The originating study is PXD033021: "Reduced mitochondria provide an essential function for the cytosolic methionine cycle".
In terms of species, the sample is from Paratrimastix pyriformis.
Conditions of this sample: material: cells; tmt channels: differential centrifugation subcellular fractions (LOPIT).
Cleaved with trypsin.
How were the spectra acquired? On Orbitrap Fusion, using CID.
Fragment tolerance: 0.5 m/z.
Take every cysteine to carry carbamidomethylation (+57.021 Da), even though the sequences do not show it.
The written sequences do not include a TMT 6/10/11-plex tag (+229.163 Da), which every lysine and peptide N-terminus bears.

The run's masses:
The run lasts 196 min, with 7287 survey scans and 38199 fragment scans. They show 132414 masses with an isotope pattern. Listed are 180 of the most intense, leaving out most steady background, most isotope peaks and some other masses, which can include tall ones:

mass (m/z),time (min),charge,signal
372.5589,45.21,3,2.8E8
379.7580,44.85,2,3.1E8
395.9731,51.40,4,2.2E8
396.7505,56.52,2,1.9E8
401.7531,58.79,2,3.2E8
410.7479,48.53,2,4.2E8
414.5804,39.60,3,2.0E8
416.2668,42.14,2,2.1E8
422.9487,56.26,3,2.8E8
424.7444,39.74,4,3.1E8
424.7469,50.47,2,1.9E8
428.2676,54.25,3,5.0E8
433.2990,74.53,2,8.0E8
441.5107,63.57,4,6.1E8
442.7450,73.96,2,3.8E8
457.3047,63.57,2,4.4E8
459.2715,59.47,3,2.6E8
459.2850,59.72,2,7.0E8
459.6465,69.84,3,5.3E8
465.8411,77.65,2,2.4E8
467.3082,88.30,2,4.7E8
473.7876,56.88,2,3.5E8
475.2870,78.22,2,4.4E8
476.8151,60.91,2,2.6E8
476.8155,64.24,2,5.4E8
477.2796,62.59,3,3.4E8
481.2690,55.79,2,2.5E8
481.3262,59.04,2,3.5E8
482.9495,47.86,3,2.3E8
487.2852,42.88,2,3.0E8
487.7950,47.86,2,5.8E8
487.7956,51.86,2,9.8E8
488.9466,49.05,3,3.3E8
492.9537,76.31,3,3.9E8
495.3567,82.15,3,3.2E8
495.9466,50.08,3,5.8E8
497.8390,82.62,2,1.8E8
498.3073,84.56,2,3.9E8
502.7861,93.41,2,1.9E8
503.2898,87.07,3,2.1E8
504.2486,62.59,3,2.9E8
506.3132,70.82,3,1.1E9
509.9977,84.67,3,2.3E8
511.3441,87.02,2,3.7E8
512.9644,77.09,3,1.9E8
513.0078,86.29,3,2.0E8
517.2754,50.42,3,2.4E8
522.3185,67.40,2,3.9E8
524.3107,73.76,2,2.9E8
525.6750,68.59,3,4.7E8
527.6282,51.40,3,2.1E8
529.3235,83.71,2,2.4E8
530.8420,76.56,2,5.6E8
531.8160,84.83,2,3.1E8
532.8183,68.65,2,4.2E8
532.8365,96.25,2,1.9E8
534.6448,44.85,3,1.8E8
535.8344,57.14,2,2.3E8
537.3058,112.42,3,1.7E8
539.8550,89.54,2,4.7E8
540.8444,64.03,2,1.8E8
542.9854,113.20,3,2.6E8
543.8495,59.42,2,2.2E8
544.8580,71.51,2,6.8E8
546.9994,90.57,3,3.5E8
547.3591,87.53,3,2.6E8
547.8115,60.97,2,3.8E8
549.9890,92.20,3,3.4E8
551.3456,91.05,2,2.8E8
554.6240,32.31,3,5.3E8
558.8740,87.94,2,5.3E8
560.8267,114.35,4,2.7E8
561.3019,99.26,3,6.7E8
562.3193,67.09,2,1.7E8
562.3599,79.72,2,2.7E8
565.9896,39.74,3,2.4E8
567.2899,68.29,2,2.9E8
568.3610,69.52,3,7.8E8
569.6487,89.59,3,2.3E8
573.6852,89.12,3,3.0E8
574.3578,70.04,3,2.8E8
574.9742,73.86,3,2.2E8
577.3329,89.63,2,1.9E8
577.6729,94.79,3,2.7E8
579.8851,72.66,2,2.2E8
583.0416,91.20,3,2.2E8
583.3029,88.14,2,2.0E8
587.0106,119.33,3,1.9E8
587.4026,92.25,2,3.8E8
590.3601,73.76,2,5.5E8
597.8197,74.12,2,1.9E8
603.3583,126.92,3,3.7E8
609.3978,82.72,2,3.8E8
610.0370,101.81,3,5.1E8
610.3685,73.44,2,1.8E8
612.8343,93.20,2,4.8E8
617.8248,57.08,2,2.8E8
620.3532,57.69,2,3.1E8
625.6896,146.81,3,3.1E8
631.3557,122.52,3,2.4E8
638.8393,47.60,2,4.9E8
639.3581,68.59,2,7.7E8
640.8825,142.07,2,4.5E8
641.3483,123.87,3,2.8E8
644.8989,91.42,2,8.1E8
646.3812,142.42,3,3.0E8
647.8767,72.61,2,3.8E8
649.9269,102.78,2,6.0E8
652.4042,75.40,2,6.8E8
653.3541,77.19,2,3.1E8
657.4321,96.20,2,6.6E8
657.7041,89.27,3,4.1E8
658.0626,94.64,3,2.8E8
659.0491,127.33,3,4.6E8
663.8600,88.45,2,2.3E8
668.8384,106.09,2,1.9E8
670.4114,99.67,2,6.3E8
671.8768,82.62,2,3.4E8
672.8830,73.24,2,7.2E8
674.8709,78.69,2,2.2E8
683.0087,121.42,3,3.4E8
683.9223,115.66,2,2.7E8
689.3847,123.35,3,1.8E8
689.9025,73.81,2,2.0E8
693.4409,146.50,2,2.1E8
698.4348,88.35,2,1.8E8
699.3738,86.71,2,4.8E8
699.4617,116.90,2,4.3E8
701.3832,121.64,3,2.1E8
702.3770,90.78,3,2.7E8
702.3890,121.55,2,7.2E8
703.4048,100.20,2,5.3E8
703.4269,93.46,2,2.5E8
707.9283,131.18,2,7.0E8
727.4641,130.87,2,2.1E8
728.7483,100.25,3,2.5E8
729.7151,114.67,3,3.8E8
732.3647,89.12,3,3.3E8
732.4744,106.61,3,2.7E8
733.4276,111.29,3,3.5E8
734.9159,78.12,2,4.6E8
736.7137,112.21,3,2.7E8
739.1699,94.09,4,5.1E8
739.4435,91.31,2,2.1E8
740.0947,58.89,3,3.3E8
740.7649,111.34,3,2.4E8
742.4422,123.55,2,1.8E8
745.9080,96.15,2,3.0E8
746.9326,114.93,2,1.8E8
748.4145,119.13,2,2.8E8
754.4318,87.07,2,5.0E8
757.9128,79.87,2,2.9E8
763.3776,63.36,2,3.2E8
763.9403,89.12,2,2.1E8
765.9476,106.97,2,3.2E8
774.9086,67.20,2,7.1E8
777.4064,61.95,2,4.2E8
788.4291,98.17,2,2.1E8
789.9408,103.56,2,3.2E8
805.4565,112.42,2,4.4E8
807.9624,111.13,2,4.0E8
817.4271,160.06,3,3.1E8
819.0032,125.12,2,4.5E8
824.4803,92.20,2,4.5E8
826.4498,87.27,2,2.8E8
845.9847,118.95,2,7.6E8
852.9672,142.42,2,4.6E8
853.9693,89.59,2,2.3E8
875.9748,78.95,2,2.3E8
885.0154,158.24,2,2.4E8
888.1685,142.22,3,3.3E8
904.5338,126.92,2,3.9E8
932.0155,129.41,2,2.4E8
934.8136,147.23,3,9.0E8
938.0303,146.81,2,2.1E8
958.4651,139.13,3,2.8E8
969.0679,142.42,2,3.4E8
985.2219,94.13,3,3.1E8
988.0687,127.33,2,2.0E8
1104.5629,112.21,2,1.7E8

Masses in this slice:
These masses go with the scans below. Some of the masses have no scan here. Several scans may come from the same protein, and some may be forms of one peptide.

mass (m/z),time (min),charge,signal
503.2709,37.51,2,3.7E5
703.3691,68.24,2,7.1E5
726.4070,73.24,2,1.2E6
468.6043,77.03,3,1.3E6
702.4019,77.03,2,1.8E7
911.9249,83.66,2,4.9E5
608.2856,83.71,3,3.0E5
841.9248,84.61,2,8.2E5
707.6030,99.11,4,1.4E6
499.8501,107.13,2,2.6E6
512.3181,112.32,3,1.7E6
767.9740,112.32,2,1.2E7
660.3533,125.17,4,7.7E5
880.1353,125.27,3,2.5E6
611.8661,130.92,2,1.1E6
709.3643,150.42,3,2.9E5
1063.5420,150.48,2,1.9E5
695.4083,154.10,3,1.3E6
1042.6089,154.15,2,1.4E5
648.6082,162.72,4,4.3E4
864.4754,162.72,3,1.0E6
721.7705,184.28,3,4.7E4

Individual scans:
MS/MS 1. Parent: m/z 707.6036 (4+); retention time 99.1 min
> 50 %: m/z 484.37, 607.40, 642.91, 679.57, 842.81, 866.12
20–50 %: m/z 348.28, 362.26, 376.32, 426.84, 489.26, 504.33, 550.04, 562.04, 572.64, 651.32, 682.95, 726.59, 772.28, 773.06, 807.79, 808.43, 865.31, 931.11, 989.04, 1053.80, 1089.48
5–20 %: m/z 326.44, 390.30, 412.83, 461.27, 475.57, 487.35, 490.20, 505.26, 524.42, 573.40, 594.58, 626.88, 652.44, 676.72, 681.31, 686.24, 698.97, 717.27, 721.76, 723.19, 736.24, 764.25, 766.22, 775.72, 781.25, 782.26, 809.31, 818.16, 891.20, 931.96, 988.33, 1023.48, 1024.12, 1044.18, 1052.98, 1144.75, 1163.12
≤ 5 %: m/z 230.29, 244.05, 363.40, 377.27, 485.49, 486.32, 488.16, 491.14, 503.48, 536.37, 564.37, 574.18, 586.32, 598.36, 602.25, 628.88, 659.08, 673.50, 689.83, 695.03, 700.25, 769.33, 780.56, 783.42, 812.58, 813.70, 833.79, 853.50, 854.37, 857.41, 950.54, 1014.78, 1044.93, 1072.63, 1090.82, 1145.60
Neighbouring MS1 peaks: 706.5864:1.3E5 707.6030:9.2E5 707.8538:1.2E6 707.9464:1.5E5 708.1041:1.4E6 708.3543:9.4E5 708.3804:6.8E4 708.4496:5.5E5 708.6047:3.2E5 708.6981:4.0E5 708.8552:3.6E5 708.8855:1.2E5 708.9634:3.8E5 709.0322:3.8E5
Proposed peptide: CVPHEDMDAWGRPPPAMFQK, 99%
Ion assignments: 484.37 = b6^2, 607.40 = b8^2, 842.81 = b12^2, 679.57 = y10^2, 642.91 = b9^2, 808.43 = y12^2, 682.95 = b16^3, 1089.48 = b17^2, 931.11 = y14^2, 489.26 = b2, 651.32 = y3, 504.33 = y2, 426.84 = b5^2, 362.26 = a1 or b4^2, 562.04 = b12^3, 772.28 = y11^2, 865.31 = y13^2, 550.04 = b7^2, 376.32 = y1, 988.33 = b15^2 or y15^2, 775.72 = b18^3, 891.20 = b13^2, 1023.48 = b16^2, 1052.98 = y16^2, 626.88 = b14^3, 723.19 = b4, 818.16 = b19^3, 505.26 = y2 iso1, 490.20 = b2 iso1, 487.35 = y2-17, 390.30 = b1, 1044.18 = y16-18^2, 524.42 = y7^2, 1144.75 = y8, 652.44 = y3 iso1, 461.27 = a2, 1145.60 = y8 iso1, 586.32 = b3, 377.27 = y1 iso1, 950.54 = y6, 853.50 = y5, 486.32 = y2-18

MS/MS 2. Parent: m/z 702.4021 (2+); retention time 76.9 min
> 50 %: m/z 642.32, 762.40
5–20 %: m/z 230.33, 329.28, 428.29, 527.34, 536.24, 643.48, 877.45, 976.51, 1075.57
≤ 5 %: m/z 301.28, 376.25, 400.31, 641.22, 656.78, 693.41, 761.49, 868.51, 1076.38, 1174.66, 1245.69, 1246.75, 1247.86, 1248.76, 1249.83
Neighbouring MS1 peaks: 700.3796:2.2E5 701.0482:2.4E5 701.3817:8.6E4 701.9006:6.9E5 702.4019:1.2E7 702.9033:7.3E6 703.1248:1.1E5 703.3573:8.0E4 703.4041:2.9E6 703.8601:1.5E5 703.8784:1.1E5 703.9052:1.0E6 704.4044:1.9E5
Proposed peptide: VVVDPECK, 99%
Ion assignments: 762.40 = y4, 642.32 = b4, 329.28 = b1, 428.29 = b2, 1075.57 = y7, 877.45 = y5, 976.51 = y6, 527.34 = b3, 536.24 = y2, 643.48 = b4 iso1, 868.51 = b6, 301.28 = a1, 376.25 = y1, 693.41 = precursor-18^2, 1076.38 = y7 iso1, 400.31 = a2

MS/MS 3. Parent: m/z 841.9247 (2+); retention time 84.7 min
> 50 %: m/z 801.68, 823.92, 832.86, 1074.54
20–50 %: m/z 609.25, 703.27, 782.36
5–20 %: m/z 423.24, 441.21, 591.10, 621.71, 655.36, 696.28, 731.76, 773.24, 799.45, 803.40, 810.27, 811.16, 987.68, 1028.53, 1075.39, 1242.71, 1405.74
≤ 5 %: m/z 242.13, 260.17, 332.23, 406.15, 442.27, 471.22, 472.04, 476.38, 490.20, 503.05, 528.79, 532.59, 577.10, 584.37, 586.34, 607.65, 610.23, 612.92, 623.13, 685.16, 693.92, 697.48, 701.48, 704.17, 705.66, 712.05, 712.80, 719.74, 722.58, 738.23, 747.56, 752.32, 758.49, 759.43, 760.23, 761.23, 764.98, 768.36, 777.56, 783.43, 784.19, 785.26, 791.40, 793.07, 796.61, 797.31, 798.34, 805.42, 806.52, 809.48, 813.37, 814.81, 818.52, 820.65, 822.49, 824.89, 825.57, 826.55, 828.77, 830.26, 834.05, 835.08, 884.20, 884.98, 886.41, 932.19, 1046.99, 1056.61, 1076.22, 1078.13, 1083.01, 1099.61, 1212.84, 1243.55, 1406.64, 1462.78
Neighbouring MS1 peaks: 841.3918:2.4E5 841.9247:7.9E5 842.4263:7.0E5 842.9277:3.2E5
Proposed peptide: GPSLAGSSTSPAYGTT, 99%
Ion assignments: 832.86 = precursor-18^2, 1074.54 = b10, 609.25 = y6, 1242.71 = b12, 987.68 = b9, 799.45 = b7, 655.36 = b5, 1405.74 = b13, 696.28 = y7, 441.21 = y4, 1075.39 = b10 iso1, 1028.53 = y11, 423.24 = y4-18, 1099.61 = y12, 797.31 = y8, 1056.61 = b10-18, 886.41 = b8, 584.37 = b4, 610.23 = y6 iso1, 471.22 = b3, 1462.78 = b14, 798.34 = y8 iso1, 442.27 = y4 iso1, 1243.55 = b12 iso1, 1406.64 = b13 iso1

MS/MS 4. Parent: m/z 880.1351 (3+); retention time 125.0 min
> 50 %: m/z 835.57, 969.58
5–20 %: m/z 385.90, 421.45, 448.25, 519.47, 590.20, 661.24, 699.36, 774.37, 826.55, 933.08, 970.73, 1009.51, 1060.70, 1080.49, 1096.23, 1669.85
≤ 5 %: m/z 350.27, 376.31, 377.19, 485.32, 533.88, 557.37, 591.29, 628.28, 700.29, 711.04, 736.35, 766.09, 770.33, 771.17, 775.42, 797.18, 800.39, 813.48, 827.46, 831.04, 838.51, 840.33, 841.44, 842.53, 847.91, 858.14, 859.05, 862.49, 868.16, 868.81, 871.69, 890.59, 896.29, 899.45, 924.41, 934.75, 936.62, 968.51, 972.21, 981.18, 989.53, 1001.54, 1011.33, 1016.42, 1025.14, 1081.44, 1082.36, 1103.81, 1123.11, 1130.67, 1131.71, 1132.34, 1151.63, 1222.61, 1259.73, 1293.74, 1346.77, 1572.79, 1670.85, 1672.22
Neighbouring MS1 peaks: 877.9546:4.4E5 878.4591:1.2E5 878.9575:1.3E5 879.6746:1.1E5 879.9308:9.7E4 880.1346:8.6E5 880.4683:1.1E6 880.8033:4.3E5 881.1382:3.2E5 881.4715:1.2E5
Proposed peptide: TLLAAAAQPPESEEQVLAAAASDR, 99%
Ion assignments: 835.57 = y16^2, 969.58 = b8, 1096.23 = b20^2, 590.20 = y6, 933.08 = b16^2, 1669.85 = y16, 448.25 = y4, 661.24 = y7, 1060.70 = b19^2, 699.36 = b5, 774.37 = y8, 826.55 = y16-18^2, 841.44 = b7, 628.28 = b4, 1025.14 = b18^2, 934.75 = y18^2, 1131.71 = b21^2, 770.33 = b6, 377.19 = y3, 1572.79 = y15, 899.45 = y17^2, 989.53 = b17^2, 771.17 = b6 iso1, 842.53 = b7 iso1, 1670.85 = y16 iso1, 775.42 = y8 iso1, 591.29 = y6 iso1, 700.29 = b5 iso1

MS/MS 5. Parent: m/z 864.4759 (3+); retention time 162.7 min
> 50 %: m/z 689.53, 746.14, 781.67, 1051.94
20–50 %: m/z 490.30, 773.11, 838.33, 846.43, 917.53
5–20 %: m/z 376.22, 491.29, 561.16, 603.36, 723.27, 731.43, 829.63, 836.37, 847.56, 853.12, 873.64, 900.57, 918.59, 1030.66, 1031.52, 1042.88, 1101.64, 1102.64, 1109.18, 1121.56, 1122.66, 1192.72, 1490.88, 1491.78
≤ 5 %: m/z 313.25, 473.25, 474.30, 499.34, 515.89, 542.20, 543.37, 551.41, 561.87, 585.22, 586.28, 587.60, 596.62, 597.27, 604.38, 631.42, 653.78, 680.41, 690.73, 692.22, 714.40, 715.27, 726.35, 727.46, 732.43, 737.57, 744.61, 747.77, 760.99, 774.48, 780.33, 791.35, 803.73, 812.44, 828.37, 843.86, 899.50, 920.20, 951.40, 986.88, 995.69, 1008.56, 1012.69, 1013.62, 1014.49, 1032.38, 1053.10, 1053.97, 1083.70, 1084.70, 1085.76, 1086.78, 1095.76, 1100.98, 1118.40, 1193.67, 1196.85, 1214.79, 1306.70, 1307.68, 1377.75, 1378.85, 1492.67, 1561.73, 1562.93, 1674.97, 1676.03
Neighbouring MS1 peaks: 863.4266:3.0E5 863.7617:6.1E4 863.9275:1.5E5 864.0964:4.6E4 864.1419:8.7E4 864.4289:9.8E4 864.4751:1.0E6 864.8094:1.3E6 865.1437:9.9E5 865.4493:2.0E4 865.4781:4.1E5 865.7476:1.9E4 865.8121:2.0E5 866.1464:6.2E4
Proposed peptide: QSDYIN(+0.98)GLANAIALADQLNK, 98%
Ion assignments: 689.53 = b11^2, 1051.94 = b18^2, 781.67 = b13^2, 746.14 = b12^2, 490.30 = y2, 838.33 = b14^2, 846.43 = y5, 917.53 = y6, 603.36 = y3, 873.64 = b15^2, 847.56 = y5 iso1, 918.59 = y6 iso1, 1101.64 = y8, 376.22 = y1, 1030.66 = y7, 731.43 = y4, 1490.88 = b12, 1121.56 = b8, 900.57 = y6-17, 491.29 = y2 iso1, 1491.78 = b12 iso1, 1102.64 = y8 iso1, 1031.52 = y7 iso1, 1192.72 = b9, 723.27 = b4, 1122.66 = b8 iso1, 836.37 = b5, 473.25 = y2-17, 1377.75 = b11, 1193.67 = b9 iso1, 732.43 = y4 iso1, 680.41 = b11-18^2, 1008.56 = b7, 1214.79 = y9, 1084.70 = y8-17, 604.38 = y3 iso1, 899.50 = y6-18, 951.40 = b6, 1378.85 = b11 iso1, 1561.73 = b13, 1562.93 = b13 iso1, 714.40 = y4-17, 551.41 = y8^2, 1083.70 = y8-18, 653.78 = b10^2, 1013.62 = y7-17, 1306.70 = b10, 1674.97 = b14, 1085.76 = y8-17 iso1, 474.30 = y2-17 iso1, 1014.49 = y7-17 iso1

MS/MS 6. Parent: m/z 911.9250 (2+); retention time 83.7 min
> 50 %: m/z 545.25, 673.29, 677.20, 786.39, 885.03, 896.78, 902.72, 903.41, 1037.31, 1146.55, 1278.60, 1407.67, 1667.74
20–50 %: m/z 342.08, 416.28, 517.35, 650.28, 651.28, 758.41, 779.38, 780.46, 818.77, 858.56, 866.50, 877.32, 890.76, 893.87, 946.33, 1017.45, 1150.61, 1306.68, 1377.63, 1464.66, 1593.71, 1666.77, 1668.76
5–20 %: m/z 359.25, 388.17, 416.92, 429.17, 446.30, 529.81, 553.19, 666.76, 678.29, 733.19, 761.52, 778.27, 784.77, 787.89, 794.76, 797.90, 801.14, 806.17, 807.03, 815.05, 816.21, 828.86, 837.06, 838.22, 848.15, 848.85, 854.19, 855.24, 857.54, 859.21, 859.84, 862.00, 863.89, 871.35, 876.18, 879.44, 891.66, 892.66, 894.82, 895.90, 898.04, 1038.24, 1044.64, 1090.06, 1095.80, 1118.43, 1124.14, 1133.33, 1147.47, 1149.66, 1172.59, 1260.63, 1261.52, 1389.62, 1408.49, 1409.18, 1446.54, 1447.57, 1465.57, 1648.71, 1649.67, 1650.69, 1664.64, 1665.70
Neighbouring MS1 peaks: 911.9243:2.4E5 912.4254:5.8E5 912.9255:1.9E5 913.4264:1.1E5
Proposed peptide: WEQLCAECASPSR, 99%
Ion assignments: 1407.67 = y12, 1278.60 = y11, 1037.31 = y9, 786.39 = b4, 673.29 = b3, 545.25 = b2, 677.20 = y6, 902.72 = precursor-18^2, 1146.55 = b7, 946.33 = b5, 877.32 = y8, 1150.61 = y10, 1377.63 = b9, 1464.66 = b10, 342.08 = y3-17, 1306.68 = b8, 416.28 = b1, 517.35 = y5 or a2, 758.41 = a4, 1017.45 = b6, 806.17 = y7, 1465.57 = b10 iso1, 446.30 = y4, 1261.52 = y11-17, 1389.62 = y12-18, 359.25 = y3, 388.17 = a1, 1648.71 = b12, 678.29 = y6 iso1, 1408.49 = y12 iso1, 1446.54 = b10-18, 429.17 = y4-17, 1038.24 = y9 iso1, 807.03 = y7 iso1, 1147.47 = b7 iso1, 1649.67 = b12 iso1, 1133.33 = y10-17

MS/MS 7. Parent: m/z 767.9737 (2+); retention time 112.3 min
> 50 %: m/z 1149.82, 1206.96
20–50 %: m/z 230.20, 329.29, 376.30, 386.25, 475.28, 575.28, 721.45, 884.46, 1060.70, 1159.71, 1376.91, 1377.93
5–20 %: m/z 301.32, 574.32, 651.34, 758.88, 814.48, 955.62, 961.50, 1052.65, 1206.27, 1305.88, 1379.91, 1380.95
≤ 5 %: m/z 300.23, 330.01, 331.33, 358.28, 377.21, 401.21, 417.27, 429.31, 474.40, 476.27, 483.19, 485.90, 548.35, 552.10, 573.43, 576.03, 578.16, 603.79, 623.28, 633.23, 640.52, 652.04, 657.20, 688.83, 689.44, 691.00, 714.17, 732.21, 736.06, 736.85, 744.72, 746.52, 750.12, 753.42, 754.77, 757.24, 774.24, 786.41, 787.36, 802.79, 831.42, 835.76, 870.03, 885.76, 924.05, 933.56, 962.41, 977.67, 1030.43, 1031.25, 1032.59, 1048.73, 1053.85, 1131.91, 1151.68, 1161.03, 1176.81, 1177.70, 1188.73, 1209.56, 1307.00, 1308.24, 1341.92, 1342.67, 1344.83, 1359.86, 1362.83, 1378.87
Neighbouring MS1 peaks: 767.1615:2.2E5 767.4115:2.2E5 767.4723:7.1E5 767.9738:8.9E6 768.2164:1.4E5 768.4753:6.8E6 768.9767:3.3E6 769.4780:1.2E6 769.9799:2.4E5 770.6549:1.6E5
Proposed peptide: VGPPAYFVVK, 99%
Ion assignments: 1206.96 = y9, 1149.82 = y8, 376.30 = y1, 475.28 = y2, 329.29 = b1, 1060.70 = b8, 721.45 = y4, 1159.71 = b9, 386.25 = b2, 575.28 = y8^2, 884.46 = y5, 301.32 = a1, 814.48 = b6, 1052.65 = y7, 574.32 = y3, 651.34 = b5, 961.50 = b7, 758.88 = precursor-18^2, 955.62 = y6, 483.19 = b3, 786.41 = a6, 377.21 = y1 iso1, 633.23 = b5-18, 1053.85 = y7 iso1, 962.41 = b7 iso1, 476.27 = y2 iso1

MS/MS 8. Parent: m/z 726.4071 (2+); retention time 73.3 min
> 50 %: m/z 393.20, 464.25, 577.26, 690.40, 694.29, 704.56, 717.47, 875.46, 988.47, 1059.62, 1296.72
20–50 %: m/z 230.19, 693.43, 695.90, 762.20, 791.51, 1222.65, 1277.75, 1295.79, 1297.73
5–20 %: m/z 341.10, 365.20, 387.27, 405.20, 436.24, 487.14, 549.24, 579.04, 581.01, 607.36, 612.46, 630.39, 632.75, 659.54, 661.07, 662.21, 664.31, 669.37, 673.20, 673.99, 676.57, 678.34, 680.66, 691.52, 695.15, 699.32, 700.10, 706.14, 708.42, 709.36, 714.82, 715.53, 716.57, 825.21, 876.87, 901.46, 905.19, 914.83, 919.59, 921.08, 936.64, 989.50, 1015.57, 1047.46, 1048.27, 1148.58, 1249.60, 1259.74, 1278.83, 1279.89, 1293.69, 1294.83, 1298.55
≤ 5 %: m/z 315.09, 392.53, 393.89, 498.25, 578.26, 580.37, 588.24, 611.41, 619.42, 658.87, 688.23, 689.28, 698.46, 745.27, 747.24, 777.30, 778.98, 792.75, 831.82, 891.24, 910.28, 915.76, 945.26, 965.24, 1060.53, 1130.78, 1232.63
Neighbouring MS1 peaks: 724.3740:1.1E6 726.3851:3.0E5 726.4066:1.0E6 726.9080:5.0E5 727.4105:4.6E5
Proposed peptide: YAIITQQTER, 99%
Ion assignments: 577.26 = b3, 875.46 = y7, 1059.62 = y9, 464.25 = b2, 717.47 = precursor-18^2, 690.40 = b4, 393.20 = b1, 988.47 = y8, 762.20 = y6, 791.51 = b5, 1277.75 = b9, 691.52 = b4 iso1, 919.59 = b6, 365.20 = a1, 436.24 = a2, 1047.46 = b7, 661.07 = y5, 1148.58 = b8, 1278.83 = b9 iso1, 901.46 = b6-18, 549.24 = a3, 989.50 = y8 iso1, 1259.74 = b9-18, 405.20 = y3, 1048.27 = b7 iso1, 387.27 = y3-18, 1060.53 = y9 iso1, 578.26 = b3 iso1, 745.27 = y6-17

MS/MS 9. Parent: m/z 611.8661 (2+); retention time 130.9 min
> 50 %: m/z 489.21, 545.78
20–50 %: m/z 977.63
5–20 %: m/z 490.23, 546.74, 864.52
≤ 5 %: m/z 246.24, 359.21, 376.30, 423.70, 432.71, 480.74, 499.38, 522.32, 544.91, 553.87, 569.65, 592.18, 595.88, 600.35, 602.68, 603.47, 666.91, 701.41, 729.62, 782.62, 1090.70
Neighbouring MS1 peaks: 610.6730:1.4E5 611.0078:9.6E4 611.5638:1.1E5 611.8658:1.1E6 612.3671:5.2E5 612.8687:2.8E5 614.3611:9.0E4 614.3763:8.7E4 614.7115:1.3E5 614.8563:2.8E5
Proposed peptide: VAVTTYLLN, 99%
Ion assignments: 977.63 = b7, 864.52 = b6, 246.24 = y2, 1090.70 = b8, 600.35 = b4, 499.38 = b3, 701.41 = b5, 359.21 = y3

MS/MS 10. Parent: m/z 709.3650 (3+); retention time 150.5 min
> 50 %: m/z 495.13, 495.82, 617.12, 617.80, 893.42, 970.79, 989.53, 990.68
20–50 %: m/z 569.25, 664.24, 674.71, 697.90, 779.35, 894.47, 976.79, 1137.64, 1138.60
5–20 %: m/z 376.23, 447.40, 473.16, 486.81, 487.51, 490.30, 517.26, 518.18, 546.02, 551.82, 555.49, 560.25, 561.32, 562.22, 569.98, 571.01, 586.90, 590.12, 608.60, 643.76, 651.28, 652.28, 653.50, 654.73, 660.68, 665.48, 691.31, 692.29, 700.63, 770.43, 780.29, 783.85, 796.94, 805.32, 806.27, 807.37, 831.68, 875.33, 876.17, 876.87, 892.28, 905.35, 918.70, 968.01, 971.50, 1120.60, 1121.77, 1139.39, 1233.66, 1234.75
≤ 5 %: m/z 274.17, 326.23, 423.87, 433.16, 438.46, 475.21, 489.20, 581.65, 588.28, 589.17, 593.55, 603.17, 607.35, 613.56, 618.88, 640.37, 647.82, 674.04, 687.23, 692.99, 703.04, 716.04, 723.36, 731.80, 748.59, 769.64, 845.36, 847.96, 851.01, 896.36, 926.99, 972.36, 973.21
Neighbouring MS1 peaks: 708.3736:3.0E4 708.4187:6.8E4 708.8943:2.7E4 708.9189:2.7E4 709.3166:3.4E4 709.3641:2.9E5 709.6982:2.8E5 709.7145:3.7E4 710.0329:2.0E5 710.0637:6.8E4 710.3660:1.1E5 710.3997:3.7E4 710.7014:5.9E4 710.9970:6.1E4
Proposed peptide: FLSDNSPFPLDFDQVR, 99%
Ion assignments: 495.13 = y8^2, 989.53 = y8, 617.12 = y10^2, 893.42 = b6, 990.68 = y8 iso1, 1137.64 = b8, 894.47 = b6 iso1, 779.35 = y6, 976.79 = b15^2, 1138.60 = b8 iso1, 674.71 = b10^2, 569.25 = b8^2 or y9^2, 664.24 = y5, 660.68 = y11^2, 780.29 = y6 iso1, 971.50 = y8-18, 806.27 = b5, 892.28 = y7, 1233.66 = y10, 517.26 = y4, 490.30 = b2, 972.36 = y8-18 iso1, 274.17 = y2

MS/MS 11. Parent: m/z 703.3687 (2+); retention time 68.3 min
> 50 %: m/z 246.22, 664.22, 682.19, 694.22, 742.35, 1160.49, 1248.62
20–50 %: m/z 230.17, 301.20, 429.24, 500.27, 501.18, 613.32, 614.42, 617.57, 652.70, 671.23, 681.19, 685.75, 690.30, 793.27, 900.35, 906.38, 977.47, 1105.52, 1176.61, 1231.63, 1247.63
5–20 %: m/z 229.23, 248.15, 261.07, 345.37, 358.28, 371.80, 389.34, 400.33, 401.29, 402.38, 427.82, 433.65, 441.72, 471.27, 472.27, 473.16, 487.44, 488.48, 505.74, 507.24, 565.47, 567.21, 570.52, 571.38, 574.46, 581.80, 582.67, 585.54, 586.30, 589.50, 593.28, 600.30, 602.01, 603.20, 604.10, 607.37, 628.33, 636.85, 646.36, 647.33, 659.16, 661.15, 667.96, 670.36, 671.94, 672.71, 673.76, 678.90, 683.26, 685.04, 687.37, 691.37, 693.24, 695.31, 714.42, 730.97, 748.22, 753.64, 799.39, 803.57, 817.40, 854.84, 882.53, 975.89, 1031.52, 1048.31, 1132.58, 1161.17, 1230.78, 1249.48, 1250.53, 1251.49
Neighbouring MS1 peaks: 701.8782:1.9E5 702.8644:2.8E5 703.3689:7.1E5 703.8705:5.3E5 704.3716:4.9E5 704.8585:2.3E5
Proposed peptide: AGAALEGTMEAR, 99%
Ion assignments: 1160.49 = b10, 664.22 = y6, 694.22 = precursor-18^2, 742.35 = b6, 246.22 = y2, 613.32 = b5, 1105.52 = y11, 900.35 = b8, 500.27 = b4, 977.47 = y9, 793.27 = y7, 429.24 = b3, 1231.63 = b11, 301.20 = b1, 614.42 = b5 iso1, 906.38 = y8, 1031.52 = b9, 358.28 = b2, 714.42 = a6, 882.53 = b8-18, 799.39 = b7, 401.29 = a3, 1132.58 = a10, 607.37 = y5

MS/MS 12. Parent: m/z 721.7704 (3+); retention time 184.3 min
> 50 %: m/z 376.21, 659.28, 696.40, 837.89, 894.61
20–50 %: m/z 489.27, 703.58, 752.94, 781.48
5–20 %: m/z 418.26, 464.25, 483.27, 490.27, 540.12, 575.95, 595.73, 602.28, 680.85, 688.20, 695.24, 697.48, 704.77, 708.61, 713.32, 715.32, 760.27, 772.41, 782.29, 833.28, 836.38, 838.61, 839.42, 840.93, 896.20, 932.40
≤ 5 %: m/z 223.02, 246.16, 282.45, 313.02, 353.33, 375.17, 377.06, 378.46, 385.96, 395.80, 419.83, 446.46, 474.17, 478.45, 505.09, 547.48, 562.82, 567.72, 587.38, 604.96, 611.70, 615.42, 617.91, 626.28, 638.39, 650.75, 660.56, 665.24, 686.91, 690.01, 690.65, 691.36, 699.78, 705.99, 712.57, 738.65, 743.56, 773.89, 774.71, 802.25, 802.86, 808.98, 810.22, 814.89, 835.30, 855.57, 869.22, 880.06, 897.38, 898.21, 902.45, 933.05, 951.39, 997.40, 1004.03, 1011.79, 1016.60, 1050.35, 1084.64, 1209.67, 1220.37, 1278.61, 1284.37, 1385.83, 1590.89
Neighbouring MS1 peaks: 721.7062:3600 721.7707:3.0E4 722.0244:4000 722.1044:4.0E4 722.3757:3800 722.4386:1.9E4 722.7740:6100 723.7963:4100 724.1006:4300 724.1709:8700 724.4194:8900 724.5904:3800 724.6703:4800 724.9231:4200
Proposed peptide: FLANGEAFAQLLGLIK, 99%
Ion assignments: 837.89 = b14^2 or y14^2, 894.61 = b15^2, 696.40 = b11^2, 376.21 = y1, 659.28 = y4, 781.48 = b13^2, 489.27 = y2, 752.94 = b12^2, 602.28 = y3, 772.41 = y5, 575.95 = b9^2, 932.40 = b7, 715.32 = b5-17, 1278.61 = b10, 1084.64 = y8

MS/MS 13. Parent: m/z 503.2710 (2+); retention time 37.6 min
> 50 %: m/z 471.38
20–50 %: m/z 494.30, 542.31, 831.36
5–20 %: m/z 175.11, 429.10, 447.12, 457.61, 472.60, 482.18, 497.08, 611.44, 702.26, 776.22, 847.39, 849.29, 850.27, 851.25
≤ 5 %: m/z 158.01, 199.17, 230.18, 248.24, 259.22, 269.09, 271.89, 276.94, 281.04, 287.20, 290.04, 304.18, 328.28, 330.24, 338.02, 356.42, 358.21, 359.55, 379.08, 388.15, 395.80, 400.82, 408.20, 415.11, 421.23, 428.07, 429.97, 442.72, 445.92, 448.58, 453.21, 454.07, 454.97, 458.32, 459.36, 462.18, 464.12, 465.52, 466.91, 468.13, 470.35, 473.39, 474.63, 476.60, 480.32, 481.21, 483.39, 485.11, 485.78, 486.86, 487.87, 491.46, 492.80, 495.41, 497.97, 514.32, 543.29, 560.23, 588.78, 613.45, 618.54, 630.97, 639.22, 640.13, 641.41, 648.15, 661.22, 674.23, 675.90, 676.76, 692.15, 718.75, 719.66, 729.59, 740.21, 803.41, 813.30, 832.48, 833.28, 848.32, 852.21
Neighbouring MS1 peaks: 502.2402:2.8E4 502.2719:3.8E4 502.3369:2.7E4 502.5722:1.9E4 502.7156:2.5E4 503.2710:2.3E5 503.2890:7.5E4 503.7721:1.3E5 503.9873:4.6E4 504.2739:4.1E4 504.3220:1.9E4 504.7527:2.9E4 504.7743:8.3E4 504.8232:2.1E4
Proposed peptide: GAAICER, 70%
Ion assignments: 494.30 = precursor-18^2, 831.36 = b6, 542.31 = b4, 429.10 = b3, 175.11 = y1, 702.26 = b5 or y6-17, 447.12 = y3-17, 287.20 = b1, 358.21 = b2, 330.24 = a2, 429.97 = b3 iso1, 803.41 = a6, 514.32 = a4, 304.18 = y2, 543.29 = b4 iso1, 832.48 = b6 iso1

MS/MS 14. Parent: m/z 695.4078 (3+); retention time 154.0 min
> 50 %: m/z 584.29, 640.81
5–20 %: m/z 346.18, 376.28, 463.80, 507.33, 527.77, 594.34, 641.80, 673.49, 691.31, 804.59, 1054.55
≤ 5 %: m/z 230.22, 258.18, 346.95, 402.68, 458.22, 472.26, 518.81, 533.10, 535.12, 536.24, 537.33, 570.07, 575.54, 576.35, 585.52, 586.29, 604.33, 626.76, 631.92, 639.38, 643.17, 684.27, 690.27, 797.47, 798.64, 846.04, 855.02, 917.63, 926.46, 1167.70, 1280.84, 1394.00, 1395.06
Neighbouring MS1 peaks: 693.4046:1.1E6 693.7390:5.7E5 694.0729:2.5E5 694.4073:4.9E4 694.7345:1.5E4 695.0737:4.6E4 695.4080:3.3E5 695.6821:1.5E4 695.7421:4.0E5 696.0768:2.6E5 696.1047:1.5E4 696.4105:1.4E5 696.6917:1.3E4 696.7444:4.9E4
Proposed peptide: IDPELEQLILPSMK, 99%
Ion assignments: 584.29 = b8^2, 640.81 = b9^2, 691.31 = y4, 804.59 = y5, 527.77 = b7^2, 376.28 = y1, 673.49 = y4-18, 507.33 = y2, 463.80 = b6^2, 346.18 = y4^2, 594.34 = y3, 1054.55 = b7, 1394.00 = b10, 846.04 = b13-18^2, 917.63 = y6, 1167.70 = b8, 402.68 = y5^2, 797.47 = b5, 1280.84 = b9, 576.35 = y3-18, 684.27 = b4, 926.46 = b6, 798.64 = b5 iso1, 1395.06 = b10 iso1

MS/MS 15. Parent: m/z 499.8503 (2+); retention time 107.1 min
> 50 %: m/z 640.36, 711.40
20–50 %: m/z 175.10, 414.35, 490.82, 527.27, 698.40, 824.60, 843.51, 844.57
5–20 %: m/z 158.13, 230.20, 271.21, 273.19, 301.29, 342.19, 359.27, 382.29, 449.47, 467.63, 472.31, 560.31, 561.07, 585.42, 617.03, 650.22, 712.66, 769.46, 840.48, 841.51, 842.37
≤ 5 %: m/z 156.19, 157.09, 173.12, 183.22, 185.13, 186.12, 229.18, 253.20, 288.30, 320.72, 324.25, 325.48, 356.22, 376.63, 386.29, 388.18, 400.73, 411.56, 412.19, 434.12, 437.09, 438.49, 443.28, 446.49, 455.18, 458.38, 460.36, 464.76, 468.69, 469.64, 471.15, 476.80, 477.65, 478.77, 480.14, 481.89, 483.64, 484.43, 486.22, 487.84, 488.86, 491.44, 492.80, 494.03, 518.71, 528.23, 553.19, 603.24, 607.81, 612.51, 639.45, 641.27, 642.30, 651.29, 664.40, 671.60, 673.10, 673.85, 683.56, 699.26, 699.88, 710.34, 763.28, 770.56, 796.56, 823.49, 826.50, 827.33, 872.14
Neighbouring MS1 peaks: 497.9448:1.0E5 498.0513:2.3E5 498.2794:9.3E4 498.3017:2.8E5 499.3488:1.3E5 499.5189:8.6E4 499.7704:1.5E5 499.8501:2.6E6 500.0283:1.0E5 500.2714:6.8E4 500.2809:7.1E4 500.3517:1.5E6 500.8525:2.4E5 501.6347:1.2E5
Proposed peptide: ALLLIAR, 70%; ALLLAIR, 25%
The order of two neighbouring residues is in doubt.
Ion assignments (first sequence): 640.36 = b4, 824.60 = b6, 527.27 = b3, 175.10 = y1, 698.40 = y6, 490.82 = precursor-18^2, 414.35 = b2, 301.29 = b1, 585.42 = y5, 342.19 = y3-17, 158.13 = y1-17, 472.31 = y4, 273.19 = a1, 359.27 = y3, 796.56 = a6, 386.29 = a2, 528.23 = b3 iso1, 641.27 = b4 iso1, 455.18 = y4-17, 229.18 = y2-17, 699.26 = y6 iso1

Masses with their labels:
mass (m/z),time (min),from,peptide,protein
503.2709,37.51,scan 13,GAAICER (uncertain),"DNA primase (A0ABQ8UPD4), if the peptide is right"
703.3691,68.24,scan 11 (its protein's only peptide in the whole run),AGAALEGTMEAR,Uncharacterized protein (A0ABQ8UCI9) (rests on one peptide)
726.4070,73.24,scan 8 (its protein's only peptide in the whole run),YAIITQQTER,Profilin (A0ABQ8UUP7) (rests on one peptide)
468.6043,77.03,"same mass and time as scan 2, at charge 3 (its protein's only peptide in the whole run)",VVVDPECK,Cathepsin D (A0ABQ8US88) (rests on one peptide)
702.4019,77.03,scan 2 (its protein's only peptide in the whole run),VVVDPECK,Cathepsin D (A0ABQ8US88) (rests on one peptide)
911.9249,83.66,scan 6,WEQLCAECASPSR,DNA primase (A0ABQ8UPD4)
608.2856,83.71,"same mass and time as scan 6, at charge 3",WEQLCAECASPSR,DNA primase (A0ABQ8UPD4)
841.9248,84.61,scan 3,GPSLAGSSTSPAYGTT,Niemann-Pick type protein 1B (A0ABQ8UVJ2)
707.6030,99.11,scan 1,CVPHEDMDAWGRPPPAMFQK,Niemann-Pick type protein 1B (A0ABQ8UVJ2)
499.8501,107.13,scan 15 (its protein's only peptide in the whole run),ALLLIAR (uncertain),"Uncharacterized protein (A0ABQ8UFJ2), if the peptide is right (rests on one peptide)"
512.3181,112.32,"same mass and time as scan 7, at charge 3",VGPPAYFVVK,Niemann-Pick type protein 1B (A0ABQ8UVJ2)
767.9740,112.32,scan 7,VGPPAYFVVK,Niemann-Pick type protein 1B (A0ABQ8UVJ2)
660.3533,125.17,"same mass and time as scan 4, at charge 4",TLLAAAAQPPESEEQVLAAAASDR,Niemann-Pick type protein 1B (A0ABQ8UVJ2)
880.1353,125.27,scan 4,TLLAAAAQPPESEEQVLAAAASDR,Niemann-Pick type protein 1B (A0ABQ8UVJ2)
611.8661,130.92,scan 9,VAVTTYLLN,Niemann-Pick type protein 1B (A0ABQ8UVJ2)
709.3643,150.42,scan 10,FLSDNSPFPLDFDQVR,Niemann-Pick type protein 1B (A0ABQ8UVJ2)
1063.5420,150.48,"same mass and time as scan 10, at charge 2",FLSDNSPFPLDFDQVR,Niemann-Pick type protein 1B (A0ABQ8UVJ2)
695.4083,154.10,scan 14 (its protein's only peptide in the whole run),IDPELEQLILPSMK,Gramicidin biosynthesis protein (A0ABQ8UL74) (rests on one peptide)
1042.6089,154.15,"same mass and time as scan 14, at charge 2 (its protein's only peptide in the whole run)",IDPELEQLILPSMK,Gramicidin biosynthesis protein (A0ABQ8UL74) (rests on one peptide)
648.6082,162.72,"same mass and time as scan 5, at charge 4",QSDYIN(+0.98)GLANAIALADQLNK,Niemann-Pick type protein 1B (A0ABQ8UVJ2)
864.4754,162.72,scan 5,QSDYIN(+0.98)GLANAIALADQLNK,Niemann-Pick type protein 1B (A0ABQ8UVJ2)
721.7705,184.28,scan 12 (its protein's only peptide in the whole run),FLANGEAFAQLLGLIK,Uncharacterized protein (A0ABQ8UH25) (rests on one peptide)

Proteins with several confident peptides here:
- Scans 1, 3, 4, 5, 7, 9 and 10: 7 peptides of Niemann-Pick type protein 1B (PAPYR_1949, A0ABQ8UVJ2). These scans cover residues 179-194, 278-301, 514-522, 903-912, 1000-1019, 1069-1088 and 1283-1298 of its 1317 residues.